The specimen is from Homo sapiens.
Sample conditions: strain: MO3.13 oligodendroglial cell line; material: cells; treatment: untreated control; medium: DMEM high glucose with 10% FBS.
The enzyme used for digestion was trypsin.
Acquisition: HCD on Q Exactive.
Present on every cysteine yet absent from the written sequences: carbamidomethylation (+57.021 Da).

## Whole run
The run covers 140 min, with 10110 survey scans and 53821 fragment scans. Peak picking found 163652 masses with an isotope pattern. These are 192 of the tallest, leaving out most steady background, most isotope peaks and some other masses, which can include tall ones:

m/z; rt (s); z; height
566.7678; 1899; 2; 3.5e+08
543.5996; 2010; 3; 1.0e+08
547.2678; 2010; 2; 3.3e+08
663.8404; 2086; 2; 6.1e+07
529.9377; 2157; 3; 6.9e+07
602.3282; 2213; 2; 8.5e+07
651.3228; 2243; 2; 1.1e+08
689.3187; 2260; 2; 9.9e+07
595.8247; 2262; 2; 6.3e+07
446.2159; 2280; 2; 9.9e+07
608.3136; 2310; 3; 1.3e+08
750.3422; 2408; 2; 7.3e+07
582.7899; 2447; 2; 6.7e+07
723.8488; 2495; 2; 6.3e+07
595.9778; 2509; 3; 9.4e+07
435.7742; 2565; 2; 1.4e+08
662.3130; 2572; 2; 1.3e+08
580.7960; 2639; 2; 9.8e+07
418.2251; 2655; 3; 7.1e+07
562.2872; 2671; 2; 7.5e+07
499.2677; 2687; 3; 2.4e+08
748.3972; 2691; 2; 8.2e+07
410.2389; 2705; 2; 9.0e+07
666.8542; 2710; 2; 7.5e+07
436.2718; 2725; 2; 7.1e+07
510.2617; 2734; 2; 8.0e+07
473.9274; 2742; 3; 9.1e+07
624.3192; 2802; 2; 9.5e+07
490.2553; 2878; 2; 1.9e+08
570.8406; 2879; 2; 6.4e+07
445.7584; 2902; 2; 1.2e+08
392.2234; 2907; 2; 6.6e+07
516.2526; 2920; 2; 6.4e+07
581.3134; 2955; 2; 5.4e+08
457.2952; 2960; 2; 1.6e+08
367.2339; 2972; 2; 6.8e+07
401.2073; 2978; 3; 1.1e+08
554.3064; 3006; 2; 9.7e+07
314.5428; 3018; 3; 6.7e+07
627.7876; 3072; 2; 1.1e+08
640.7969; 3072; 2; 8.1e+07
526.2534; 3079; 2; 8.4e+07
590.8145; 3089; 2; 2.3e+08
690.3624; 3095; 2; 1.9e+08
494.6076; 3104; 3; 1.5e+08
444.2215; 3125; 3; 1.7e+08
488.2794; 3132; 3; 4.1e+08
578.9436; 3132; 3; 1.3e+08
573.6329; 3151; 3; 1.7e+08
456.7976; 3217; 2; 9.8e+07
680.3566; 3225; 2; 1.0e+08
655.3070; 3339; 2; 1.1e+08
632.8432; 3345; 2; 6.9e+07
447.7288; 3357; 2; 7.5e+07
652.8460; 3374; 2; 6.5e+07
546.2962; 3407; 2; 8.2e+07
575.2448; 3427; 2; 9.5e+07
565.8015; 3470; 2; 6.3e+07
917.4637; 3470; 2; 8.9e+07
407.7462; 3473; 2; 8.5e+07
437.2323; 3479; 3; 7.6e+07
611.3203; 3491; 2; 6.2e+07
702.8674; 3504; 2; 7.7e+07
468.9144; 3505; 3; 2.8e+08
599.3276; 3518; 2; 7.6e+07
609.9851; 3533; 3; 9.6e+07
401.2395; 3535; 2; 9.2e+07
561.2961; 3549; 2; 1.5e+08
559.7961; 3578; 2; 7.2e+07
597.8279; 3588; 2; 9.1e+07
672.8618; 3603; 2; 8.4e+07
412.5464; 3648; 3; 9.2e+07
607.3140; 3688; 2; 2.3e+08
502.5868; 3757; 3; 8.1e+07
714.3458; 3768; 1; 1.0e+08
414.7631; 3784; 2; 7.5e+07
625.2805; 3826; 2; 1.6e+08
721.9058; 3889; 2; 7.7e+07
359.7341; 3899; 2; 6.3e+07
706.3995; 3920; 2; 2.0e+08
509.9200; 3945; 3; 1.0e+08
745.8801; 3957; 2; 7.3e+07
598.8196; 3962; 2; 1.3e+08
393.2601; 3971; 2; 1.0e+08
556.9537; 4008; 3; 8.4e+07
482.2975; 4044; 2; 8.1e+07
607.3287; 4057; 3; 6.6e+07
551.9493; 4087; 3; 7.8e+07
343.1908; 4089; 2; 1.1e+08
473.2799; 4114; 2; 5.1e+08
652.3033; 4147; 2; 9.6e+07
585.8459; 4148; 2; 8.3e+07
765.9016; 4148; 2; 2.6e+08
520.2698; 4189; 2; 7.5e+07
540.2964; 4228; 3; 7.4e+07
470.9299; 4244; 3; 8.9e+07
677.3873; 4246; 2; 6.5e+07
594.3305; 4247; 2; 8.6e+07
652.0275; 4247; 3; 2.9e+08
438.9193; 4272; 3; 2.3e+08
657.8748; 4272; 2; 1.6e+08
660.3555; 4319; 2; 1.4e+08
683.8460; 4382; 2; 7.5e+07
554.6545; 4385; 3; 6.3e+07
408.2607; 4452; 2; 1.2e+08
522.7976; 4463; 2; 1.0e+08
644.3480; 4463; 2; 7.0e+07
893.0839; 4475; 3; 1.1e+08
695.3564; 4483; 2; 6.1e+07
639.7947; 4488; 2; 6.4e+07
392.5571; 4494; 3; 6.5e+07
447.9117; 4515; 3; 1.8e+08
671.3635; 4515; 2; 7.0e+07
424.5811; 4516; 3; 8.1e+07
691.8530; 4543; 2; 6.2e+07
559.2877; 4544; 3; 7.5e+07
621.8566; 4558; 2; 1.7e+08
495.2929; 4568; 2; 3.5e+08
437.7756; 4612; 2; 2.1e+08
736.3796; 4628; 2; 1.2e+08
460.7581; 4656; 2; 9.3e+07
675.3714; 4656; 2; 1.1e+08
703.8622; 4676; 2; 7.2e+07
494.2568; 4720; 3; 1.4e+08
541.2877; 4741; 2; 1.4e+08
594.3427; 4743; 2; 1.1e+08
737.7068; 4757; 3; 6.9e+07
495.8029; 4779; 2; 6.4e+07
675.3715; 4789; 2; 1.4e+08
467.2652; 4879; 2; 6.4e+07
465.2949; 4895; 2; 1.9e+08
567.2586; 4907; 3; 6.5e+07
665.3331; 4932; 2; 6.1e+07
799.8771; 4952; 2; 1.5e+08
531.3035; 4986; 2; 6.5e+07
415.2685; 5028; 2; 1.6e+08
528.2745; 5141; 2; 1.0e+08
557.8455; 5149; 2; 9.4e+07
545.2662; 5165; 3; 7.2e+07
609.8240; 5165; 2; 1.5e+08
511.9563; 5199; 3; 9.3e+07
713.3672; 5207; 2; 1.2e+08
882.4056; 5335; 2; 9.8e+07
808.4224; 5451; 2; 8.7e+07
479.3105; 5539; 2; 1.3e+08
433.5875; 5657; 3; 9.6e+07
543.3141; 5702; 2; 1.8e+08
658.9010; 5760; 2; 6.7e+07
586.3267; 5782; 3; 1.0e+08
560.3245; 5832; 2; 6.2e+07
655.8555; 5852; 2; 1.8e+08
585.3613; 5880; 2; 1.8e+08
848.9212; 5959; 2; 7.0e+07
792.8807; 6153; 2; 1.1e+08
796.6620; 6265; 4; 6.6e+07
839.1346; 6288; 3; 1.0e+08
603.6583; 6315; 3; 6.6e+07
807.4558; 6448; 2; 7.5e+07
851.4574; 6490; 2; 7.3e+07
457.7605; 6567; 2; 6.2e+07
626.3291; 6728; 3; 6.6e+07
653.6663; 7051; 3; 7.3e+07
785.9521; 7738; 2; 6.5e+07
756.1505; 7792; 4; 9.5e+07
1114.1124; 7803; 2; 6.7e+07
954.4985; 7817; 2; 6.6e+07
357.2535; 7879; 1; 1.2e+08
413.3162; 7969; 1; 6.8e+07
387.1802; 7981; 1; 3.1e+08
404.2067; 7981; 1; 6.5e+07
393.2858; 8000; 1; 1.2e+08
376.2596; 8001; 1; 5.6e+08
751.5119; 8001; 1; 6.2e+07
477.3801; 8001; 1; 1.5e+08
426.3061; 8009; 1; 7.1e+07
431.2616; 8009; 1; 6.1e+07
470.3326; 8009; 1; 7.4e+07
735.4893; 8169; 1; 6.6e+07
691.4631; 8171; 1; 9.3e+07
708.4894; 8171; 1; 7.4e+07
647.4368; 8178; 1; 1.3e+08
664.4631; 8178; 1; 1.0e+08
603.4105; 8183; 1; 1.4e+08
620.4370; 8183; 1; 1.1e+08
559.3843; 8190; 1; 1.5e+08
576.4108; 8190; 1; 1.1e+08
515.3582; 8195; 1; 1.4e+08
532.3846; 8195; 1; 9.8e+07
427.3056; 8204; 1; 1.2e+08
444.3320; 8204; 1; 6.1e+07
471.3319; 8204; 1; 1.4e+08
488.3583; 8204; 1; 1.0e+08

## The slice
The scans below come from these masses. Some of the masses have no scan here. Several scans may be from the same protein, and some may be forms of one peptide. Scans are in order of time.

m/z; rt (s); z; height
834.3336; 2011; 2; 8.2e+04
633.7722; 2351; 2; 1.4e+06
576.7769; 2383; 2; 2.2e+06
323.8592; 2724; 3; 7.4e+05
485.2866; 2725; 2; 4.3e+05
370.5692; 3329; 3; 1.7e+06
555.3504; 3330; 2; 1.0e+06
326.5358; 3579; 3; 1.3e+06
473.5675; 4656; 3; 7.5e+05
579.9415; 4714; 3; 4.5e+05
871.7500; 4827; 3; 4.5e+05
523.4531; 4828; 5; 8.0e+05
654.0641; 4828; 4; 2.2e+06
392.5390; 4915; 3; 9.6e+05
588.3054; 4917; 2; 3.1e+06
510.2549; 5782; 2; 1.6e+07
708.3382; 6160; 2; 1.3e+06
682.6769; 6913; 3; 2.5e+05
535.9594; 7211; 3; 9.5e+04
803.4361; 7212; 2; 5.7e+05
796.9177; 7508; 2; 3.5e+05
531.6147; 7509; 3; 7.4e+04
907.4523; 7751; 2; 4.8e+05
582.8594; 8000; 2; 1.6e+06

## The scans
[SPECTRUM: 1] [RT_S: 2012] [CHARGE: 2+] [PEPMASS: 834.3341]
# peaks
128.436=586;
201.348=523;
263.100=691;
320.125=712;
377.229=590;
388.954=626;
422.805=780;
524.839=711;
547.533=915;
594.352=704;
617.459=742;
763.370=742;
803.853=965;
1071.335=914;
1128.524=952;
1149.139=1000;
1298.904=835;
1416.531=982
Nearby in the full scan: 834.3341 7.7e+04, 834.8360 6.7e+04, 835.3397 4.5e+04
Possible peptides: {"DFGLDCDEHSTESR": 0.60}
From: Growth/differentiation factor 8 (MSTN, O14793), if the peptide is right
Peak labels:
ion	m/z
b2	263.100
b3	320.125

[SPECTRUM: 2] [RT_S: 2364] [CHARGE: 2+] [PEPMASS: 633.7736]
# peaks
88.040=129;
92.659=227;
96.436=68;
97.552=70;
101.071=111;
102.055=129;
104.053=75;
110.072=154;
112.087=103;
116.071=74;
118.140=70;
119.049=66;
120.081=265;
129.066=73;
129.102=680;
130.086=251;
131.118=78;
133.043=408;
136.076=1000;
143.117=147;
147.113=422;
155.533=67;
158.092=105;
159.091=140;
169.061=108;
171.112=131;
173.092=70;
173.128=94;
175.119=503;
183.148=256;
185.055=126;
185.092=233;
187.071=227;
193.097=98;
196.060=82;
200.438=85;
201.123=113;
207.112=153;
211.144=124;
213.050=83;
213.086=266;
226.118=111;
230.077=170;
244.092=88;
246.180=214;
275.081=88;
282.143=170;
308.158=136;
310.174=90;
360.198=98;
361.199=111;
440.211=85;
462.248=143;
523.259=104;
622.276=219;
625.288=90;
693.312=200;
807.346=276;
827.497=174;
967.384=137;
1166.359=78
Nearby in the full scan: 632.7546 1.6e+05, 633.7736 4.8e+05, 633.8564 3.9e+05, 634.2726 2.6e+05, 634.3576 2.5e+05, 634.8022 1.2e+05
Possible peptides: {"EGLCNACTWR": 0.99}
From: Growth/differentiation factor 8 (MSTN, O14793)
Peak labels:
ion	m/z
y1	175.119
y2	361.199
y3	462.248
y4	622.276
y5	693.312
y7	967.384
b2	187.071
y1-NH3	158.092
b2-H2O	169.061
b3-H2O	282.143
a1	102.055
imm(R-NH3)	112.087
imm(C(cam))	133.043
imm(W)	159.091

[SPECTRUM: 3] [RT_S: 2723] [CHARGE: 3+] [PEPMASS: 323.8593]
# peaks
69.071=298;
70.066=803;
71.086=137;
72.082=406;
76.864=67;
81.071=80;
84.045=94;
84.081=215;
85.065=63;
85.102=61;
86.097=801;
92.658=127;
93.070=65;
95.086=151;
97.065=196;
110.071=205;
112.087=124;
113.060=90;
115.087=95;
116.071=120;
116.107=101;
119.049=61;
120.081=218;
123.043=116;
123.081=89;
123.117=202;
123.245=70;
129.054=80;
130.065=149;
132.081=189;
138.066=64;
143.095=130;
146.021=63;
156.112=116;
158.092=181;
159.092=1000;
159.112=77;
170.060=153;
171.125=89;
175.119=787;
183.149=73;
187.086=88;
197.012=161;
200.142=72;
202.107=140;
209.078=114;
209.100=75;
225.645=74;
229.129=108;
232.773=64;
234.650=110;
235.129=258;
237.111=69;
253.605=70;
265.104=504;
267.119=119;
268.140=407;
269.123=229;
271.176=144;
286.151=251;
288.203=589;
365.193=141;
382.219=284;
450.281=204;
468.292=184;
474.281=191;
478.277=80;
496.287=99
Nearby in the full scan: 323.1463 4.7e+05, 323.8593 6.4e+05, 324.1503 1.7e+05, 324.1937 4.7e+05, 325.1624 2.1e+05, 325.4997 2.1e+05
Possible peptides: {"ERPIWLR": 0.90}
From: General transcription factor IIE subunit 1 (GTF2E1, P29083)
Peak labels:
ion	m/z
y1	175.119
y2	288.203
y3	474.281
b2	286.151
b4	496.287
y1-NH3	158.092
y2-NH3	271.176
y3-NH3(2+)	229.129
b2-H2O	268.140
b2-NH3	269.123
b3-H2O	365.193
b4-H2O	478.277
a4	468.292
imm(P)	70.066
imm(E-H2O)	84.045
imm(L/I)	86.097
imm(R-NH3)	112.087
imm(W)	159.092

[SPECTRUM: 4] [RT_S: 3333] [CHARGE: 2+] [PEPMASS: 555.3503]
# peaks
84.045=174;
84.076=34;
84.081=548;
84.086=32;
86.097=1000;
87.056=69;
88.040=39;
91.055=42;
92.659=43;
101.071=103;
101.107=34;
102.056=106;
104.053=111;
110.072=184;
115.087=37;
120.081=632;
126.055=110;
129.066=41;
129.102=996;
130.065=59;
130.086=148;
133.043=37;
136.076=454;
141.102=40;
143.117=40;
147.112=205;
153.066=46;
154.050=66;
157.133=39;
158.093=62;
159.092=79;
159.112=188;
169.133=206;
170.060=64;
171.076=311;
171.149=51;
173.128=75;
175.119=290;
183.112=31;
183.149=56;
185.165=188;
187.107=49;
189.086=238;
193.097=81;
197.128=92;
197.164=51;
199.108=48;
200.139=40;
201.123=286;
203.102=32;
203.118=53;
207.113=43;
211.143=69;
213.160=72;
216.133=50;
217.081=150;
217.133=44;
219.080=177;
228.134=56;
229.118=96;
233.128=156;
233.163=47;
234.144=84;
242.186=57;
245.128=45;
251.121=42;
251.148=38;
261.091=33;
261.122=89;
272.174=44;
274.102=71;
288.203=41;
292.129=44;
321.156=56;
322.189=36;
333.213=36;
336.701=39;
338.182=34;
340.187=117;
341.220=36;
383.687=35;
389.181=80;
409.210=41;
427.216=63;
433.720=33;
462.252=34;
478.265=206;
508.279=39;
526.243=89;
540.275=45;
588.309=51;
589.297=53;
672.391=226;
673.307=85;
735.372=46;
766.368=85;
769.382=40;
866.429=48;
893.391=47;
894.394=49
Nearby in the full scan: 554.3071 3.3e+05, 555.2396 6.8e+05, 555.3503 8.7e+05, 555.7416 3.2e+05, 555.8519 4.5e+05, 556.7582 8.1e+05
Possible peptides: {"KLPVPLESVK": 0.98}
From: E3 SUMO-protein ligase RanBP2 (RANBP2, P49792) (or a close relative)
Peak labels:
ion	m/z
y1	147.112
y3	333.213
y4	462.252
y6	672.391
y6(2+)	336.701
b2	242.186
y1-H2O	129.102
y1-NH3	130.086
a1	101.107
imm(E-H2O)	84.045
imm(K-NH3)	84.081
imm(L/I)	86.097
imm(E)	102.056
Looks chimeric with: SEGYFGMYR [z=2] - y1 175.119, b2 217.081, b3 274.102, y2 338.182, y4 526.243, y5 673.307, y7 893.391

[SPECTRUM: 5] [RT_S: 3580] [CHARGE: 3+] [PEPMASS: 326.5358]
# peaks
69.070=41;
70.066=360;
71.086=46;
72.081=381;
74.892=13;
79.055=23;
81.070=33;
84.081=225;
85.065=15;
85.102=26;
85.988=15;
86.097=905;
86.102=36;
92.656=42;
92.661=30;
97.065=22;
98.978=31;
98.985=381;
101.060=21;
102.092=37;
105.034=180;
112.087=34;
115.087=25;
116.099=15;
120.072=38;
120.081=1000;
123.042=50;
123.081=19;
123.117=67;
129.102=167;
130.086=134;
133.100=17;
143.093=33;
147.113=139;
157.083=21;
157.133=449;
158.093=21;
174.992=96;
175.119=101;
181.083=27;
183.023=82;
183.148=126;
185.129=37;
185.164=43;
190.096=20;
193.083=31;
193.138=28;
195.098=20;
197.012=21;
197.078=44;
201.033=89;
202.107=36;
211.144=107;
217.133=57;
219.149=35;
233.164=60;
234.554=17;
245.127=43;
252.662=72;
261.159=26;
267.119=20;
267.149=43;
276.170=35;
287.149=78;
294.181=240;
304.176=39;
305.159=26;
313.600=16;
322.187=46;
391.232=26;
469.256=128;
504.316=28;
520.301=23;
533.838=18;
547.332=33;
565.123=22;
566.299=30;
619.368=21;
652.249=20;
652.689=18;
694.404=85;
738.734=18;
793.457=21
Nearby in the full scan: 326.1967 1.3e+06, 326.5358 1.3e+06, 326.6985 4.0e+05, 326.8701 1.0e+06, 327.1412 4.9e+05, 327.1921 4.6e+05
Possible peptides: {"AIVFRPFK": 0.99}
From: DNA-directed RNA polymerase II subunit RPB7 (POLR2G, P62487)
Peak labels:
ion	m/z
y1	147.113
y2	294.181
y3	391.232
y4	547.332
y5	694.404
y6	793.457
b2	185.129
y1-H2O	129.102
y1-NH3	130.086
y2-H2O	276.170
a2	157.133
PF-CO internal	217.133
PF internal	245.127
FR internal	304.176
imm(P)	70.066
imm(V)	72.081
imm(K-NH3)	84.081
imm(L/I)	86.097
imm(R-NH3)	112.087
imm(F)	120.081

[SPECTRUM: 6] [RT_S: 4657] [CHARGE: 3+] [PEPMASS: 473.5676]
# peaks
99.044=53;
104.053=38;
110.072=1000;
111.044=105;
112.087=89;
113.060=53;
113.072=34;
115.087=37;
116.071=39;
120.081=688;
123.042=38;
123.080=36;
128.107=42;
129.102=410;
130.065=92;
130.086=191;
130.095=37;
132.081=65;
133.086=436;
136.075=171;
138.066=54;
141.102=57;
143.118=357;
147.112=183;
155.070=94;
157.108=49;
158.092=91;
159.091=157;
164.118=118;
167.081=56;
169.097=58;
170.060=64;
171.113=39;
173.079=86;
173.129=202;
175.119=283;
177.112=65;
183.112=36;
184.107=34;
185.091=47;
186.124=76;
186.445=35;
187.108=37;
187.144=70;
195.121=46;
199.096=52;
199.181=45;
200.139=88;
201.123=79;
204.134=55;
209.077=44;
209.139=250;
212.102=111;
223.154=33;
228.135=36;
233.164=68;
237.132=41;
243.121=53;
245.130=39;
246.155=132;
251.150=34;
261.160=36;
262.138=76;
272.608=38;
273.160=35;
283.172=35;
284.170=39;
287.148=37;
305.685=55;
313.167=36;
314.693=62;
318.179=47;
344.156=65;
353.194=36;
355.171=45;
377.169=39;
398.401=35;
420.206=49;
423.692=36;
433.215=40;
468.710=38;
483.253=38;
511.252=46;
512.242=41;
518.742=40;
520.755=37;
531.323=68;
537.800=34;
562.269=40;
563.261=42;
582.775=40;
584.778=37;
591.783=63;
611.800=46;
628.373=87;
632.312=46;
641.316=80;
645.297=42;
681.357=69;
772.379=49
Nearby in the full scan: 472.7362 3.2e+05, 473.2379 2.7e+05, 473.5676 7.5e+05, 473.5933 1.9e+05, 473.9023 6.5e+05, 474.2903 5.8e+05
Possible peptides: none found

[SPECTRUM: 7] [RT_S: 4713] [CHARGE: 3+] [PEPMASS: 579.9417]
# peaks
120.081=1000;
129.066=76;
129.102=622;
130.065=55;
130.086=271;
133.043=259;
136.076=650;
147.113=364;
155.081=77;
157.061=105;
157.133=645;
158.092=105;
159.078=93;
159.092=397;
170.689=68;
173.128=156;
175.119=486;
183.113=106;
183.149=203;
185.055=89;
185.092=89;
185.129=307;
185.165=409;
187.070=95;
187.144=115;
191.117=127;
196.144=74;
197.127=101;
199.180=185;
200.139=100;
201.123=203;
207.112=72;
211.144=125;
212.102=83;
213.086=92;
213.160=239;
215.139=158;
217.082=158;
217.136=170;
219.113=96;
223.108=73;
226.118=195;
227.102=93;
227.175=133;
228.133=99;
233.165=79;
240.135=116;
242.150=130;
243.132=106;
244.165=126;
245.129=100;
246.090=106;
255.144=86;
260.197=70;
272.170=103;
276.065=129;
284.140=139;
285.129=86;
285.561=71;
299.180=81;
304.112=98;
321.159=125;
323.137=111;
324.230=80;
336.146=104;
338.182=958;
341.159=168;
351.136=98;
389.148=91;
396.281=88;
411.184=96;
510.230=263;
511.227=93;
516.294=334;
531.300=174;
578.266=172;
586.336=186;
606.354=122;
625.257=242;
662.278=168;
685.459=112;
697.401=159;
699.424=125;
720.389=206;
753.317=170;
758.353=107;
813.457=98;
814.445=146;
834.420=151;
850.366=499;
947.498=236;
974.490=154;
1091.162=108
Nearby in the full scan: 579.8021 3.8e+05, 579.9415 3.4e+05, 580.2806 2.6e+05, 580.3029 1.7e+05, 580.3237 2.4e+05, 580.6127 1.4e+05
Possible peptides: {"SSEMNILIPQDGDYR": 0.99}
From: Adenylyl cyclase-associated protein 2 (CAP2, P40123)
Peak labels:
ion	m/z
y1	175.119
y2	338.182
y4	510.230
y5	625.257
y6	753.317
y7	850.366
b3	304.112
b6	662.278
y1-NH3	158.092
y2-NH3	321.159
b2-H2O	157.061
LIP internal	324.230
imm(Y)	136.076

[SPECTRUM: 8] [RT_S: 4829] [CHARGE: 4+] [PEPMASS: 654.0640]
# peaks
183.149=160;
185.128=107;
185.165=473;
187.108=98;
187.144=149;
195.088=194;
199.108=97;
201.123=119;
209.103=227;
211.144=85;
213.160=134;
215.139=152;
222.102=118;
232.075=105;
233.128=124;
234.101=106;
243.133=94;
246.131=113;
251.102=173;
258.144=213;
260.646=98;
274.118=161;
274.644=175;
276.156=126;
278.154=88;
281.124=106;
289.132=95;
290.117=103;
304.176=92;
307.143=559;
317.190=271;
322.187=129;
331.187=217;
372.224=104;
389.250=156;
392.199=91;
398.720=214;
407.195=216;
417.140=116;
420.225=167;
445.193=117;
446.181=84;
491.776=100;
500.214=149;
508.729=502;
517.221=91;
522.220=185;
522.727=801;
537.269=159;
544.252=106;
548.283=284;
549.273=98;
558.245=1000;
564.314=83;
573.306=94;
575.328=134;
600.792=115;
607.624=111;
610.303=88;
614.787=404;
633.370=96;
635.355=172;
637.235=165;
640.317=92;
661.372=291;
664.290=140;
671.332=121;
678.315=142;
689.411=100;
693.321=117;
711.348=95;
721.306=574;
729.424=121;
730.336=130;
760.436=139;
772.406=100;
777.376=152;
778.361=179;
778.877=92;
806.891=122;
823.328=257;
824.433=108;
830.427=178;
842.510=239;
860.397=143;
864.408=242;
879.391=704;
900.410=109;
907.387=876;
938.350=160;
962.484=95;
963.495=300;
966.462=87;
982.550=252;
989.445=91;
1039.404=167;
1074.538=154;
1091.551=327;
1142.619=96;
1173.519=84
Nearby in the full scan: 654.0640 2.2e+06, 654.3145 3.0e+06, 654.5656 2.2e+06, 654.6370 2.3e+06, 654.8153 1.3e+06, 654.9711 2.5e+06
Possible peptides: {"RCEAFGWHAIIVDGHSVEELCK": 0.99}
From: Transketolase (TKT, P29401)
Peak labels:
ion	m/z
y2	307.143
y3	420.225
y4	549.273
y5	678.315
y6	777.376
y7	864.408
y10	1173.519
b3	446.181
b4	517.221
b5	664.290
b6	721.306
b7	907.387
b8(2+)	522.727
b9(2+)	558.245
b10(2+)	614.787
b11(2+)	671.332
b14(2+)	806.891
y2-H2O	289.132
y2-NH3	290.117
y17-H2O(2+)	966.462
b7-H2O(2+)	445.193
a7	879.391
HAI internal	322.187

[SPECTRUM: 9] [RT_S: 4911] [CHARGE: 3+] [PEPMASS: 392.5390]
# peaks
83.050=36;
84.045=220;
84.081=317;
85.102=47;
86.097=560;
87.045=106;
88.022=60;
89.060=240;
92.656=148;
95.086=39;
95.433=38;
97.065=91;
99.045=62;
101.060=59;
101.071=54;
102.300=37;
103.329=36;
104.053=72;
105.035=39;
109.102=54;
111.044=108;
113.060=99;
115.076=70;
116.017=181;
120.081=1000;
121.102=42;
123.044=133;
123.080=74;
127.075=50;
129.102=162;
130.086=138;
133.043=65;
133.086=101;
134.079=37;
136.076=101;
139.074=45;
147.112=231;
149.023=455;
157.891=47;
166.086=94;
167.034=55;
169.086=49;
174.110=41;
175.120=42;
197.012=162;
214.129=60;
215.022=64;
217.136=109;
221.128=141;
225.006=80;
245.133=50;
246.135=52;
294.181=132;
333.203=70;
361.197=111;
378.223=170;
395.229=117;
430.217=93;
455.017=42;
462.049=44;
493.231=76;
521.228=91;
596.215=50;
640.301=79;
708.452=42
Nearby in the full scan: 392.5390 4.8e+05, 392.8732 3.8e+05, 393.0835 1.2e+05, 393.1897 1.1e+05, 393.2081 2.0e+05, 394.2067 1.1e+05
Possible peptides: {"RGFCFITFK": 0.99}
From: Heterogeneous nuclear ribonucleoprotein D0 (HNRNPD, Q14103)
Peak labels:
ion	m/z
y1	147.112
y2	294.181
y3	395.229
b2	214.129
b3	361.197
b4	521.228
y1-H2O	129.102
y1-NH3	130.086
a3	333.203
a4	493.231
imm(K-NH3)	84.081
imm(L/I)	86.097
imm(F)	120.081
imm(C(cam))	133.043

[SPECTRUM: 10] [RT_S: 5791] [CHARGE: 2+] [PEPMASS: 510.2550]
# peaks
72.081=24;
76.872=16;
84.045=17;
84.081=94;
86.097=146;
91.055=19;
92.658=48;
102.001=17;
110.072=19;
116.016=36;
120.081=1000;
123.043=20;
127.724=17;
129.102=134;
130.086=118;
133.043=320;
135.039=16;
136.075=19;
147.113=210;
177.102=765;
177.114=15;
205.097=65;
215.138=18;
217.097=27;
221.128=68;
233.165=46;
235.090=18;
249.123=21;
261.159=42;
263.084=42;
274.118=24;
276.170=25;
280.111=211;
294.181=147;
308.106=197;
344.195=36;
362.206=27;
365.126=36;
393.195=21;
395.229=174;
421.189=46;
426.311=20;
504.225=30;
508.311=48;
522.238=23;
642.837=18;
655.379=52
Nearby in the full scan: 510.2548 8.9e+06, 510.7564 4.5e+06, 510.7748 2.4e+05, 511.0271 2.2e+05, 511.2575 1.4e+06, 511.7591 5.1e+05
Against scan 9, the neutral mass is about 156.10 Da lighter. Recurring here: that scan's y1, y2 and y3. Moved by the same mass: that scan's b3 to 205.097 (b2 here), b4 to 365.126 (b3 here).
Possible peptides: {"GFCFITFK": 0.99}
From: Heterogeneous nuclear ribonucleoprotein D0 (HNRNPD, Q14103)
Peak labels:
ion	m/z
y1	147.113
y2	294.181
y3	395.229
y4	508.311
y5	655.379
b2	205.097
b3	365.126
y1-H2O	129.102
y1-NH3	130.086
y2-H2O	276.170
a2	177.102
IT internal	215.138
TF-CO internal	221.128
FI-CO internal	233.165
TF internal	249.123
FI internal	261.159
FC-CO internal	280.111
FC internal	308.106
FIT-H2O internal	344.195
FIT internal	362.206
CFI internal	421.189
CFIT internal	522.238
imm(K-NH3)	84.081
imm(L/I)	86.097
imm(F)	120.081
imm(C(cam))	133.043

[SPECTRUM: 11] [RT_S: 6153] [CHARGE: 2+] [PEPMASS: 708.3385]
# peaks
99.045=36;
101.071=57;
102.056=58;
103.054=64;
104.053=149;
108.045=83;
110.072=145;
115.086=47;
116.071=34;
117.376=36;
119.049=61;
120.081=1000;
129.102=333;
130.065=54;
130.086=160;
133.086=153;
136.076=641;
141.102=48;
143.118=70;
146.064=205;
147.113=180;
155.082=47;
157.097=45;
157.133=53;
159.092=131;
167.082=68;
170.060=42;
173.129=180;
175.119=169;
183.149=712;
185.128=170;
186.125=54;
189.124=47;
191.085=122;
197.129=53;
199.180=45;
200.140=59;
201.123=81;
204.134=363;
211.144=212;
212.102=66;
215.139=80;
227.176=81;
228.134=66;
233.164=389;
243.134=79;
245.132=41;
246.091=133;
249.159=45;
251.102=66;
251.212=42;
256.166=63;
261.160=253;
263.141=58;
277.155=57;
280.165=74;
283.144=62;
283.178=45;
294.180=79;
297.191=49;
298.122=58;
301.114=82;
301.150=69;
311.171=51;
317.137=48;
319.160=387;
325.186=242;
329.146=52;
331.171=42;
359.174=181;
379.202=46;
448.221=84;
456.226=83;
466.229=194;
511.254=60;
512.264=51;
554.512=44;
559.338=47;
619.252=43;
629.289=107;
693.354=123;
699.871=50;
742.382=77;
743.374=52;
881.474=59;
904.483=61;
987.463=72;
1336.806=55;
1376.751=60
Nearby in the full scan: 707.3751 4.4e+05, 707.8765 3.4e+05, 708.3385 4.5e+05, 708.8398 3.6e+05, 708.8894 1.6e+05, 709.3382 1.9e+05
Possible peptides: {"MSPINMLYFN(deam)GK": 0.99}
From: Growth/differentiation factor 8 (MSTN, O14793)
Peak labels:
ion	m/z
y1	147.113
y2	204.134
y3	319.160
y4	466.229
y5	629.289
y6	742.382
y8	987.463
y1-H2O	129.102
y1-NH3	130.086
y2-H2O	186.125
y3-H2O	301.150
y4-H2O	448.221
b3-H2O	298.122
a2	191.085
PIN internal	325.186
INM internal	359.174
PINM internal	456.226
imm(M)	104.053
imm(F)	120.081
imm(Y)	136.076

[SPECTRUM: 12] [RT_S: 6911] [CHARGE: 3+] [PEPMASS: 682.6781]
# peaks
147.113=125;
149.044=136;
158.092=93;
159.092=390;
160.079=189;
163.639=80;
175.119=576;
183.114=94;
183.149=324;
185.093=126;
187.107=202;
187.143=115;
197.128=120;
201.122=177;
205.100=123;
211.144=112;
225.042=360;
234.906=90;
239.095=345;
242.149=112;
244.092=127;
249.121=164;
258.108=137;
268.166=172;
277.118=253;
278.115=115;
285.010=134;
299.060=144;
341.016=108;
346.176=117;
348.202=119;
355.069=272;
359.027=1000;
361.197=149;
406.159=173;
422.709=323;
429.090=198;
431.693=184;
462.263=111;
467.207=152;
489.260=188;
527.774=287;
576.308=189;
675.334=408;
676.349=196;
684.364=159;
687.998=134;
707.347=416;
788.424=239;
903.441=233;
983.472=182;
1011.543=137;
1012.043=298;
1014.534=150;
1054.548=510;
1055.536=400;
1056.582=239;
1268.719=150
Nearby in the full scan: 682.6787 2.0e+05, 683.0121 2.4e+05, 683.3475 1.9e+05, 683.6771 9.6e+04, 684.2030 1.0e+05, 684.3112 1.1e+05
Possible peptides: {"GAIFEEMLTPLHMSQSVR": 0.90}
From: BTB/POZ domain-containing protein KCTD9 (KCTD9, Q7L273)
Peak labels:
ion	m/z
y1	175.119
y5	576.308
y6	707.347
y7(2+)	422.709
y9	1054.548
y9(2+)	527.774
b3	242.149
y1-NH3	158.092

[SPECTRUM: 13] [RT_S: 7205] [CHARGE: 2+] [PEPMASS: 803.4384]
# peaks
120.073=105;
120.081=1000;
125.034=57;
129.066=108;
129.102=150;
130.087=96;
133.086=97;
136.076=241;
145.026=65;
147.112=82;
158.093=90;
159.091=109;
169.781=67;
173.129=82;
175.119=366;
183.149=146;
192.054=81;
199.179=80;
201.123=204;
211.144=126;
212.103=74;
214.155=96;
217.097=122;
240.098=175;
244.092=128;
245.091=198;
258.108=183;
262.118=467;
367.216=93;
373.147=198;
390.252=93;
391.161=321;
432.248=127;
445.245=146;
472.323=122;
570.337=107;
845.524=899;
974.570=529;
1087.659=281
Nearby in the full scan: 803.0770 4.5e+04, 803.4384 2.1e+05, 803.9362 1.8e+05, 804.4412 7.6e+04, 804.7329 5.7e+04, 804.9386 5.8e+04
Possible peptides: {"FNEQIEPIYALLR": 0.99}
From: General transcription factor IIE subunit 1 (GTF2E1, P29083)
Peak labels:
ion	m/z
y1	175.119
y4	472.323
y7	845.524
y8	974.570
y9	1087.659
b2	262.118
b3	391.161
y1-NH3	158.093
b2-NH3	245.091
b3-H2O	373.147
PI-CO internal	183.149
PI internal	211.144
EQ-H2O internal	240.098
NE internal	244.092
EQ internal	258.108
PIYA internal	445.245
imm(F)	120.081
imm(Y)	136.076

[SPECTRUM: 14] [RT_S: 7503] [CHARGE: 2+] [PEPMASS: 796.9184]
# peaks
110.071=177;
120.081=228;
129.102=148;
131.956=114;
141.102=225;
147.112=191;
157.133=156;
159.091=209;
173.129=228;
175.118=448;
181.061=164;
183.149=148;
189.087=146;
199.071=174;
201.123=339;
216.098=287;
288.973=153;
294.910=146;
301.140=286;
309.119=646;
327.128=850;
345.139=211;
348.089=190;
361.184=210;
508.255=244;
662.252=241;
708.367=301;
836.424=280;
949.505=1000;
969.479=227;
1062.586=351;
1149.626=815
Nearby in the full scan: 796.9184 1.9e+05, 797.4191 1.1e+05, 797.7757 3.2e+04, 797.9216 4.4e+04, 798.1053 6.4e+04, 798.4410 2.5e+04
Possible peptides: {"ESQVSILQSLFGER": 0.99}
From: Origin recognition complex subunit 5 (ORC5, O43913)
Peak labels:
ion	m/z
y1	175.118
y3	361.184
y4	508.255
y6	708.367
y7	836.424
y8	949.505
y9	1062.586
y10	1149.626
b3	345.139
b2-H2O	199.071
b3-H2O	327.128
a2	189.087
SI-CO internal	173.129
SI internal	201.123
SQ internal	216.098
imm(F)	120.081

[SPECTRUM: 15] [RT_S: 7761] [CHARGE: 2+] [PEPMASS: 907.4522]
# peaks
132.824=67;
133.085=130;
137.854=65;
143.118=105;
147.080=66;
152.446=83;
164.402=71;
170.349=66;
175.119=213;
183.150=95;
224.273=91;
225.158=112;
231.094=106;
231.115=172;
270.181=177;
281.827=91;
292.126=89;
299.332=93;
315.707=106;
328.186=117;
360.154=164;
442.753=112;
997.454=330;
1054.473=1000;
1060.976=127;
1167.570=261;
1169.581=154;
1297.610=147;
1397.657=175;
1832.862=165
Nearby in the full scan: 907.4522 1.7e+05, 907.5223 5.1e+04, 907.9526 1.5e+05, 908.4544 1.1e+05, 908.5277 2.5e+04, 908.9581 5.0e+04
Possible peptides: {"VGLFTEIGPMSCFISR": 0.90}
From: DNA-directed RNA polymerase II subunit RPB7 (POLR2G, P62487)
Peak labels:
ion	m/z
y1	175.119
y8	997.454
y9	1054.473
y10	1167.570
y12	1397.657
b3	270.181

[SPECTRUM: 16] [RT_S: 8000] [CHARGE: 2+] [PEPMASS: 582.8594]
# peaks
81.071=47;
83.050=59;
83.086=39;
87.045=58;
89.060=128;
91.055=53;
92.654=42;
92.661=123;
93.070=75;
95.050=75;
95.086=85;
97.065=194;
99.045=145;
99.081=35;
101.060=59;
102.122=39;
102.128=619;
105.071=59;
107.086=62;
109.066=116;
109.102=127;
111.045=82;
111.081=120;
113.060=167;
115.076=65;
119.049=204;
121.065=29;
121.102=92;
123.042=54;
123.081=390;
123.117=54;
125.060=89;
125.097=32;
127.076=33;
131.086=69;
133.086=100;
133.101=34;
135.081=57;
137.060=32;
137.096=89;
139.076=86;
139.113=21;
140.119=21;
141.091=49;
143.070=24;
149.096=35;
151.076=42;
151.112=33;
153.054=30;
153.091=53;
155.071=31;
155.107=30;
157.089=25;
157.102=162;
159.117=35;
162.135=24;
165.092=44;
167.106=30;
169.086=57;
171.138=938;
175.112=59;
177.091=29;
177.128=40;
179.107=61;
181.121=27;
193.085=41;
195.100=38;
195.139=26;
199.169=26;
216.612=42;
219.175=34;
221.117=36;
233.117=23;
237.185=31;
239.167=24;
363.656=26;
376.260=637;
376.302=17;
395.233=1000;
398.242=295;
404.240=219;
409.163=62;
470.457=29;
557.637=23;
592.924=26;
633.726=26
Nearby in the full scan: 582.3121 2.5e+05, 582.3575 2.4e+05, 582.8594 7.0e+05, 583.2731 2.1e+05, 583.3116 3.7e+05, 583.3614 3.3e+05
Possible peptides: unassigned

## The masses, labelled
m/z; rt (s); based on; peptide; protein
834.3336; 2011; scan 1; DFGLDCDEHSTESR (uncertain); MSTN, if the peptide is right
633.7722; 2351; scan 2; EGLCNACTWR; MSTN
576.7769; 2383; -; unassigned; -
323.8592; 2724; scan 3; ERPIWLR; GTF2E1
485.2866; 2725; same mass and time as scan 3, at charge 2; ERPIWLR; GTF2E1
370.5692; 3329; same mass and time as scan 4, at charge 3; KLPVPLESVK; RANBP2 (or a close relative)
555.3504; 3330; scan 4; KLPVPLESVK; RANBP2 (or a close relative)
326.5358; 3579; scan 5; AIVFRPFK; POLR2G
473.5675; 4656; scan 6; unassigned; -
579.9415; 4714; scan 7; SSEMNILIPQDGDYR; CAP2
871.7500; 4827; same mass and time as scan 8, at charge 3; RCEAFGWHAIIVDGHSVEELCK; TKT
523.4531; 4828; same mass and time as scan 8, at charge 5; RCEAFGWHAIIVDGHSVEELCK; TKT
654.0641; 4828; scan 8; RCEAFGWHAIIVDGHSVEELCK; TKT
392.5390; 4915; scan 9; RGFCFITFK; HNRNPD
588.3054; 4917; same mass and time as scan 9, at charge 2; RGFCFITFK; HNRNPD
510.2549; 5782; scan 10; GFCFITFK; HNRNPD
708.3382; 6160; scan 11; MSPINMLYFN(deam)GK; MSTN
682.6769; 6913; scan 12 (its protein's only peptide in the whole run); GAIFEEMLTPLHMSQSVR; KCTD9 (rests on one peptide)
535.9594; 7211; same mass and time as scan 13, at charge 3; FNEQIEPIYALLR; GTF2E1
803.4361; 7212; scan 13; FNEQIEPIYALLR; GTF2E1
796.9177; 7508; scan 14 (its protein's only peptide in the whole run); ESQVSILQSLFGER; ORC5 (rests on one peptide)
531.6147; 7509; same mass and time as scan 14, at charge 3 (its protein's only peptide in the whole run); ESQVSILQSLFGER; ORC5 (rests on one peptide)
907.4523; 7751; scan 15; VGLFTEIGPMSCFISR; POLR2G
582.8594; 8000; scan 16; unassigned; -

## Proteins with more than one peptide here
- Scans 2 and 11: 2 peptides of Growth/differentiation factor 8 (MSTN, O14793). These scans cover residues 36-45 and 345-356 of its 375 residues. Scan 1 may belong here too.
- Scans 3 and 13: 2 peptides of General transcription factor IIE subunit 1 (GTF2E1, P29083). These scans cover residues 180-192 and 276-282 of its 439 residues.
- Scans 5 and 15: 2 peptides of DNA-directed RNA polymerase II subunit RPB7 (POLR2G, P62487). These scans cover residues 74-81 and 95-110 of its 172 residues.
- Scans 9 and 10: 2 peptides of Heterogeneous nuclear ribonucleoprotein D0 (HNRNPD, Q14103). These scans cover residues 223-231 of its 355 residues.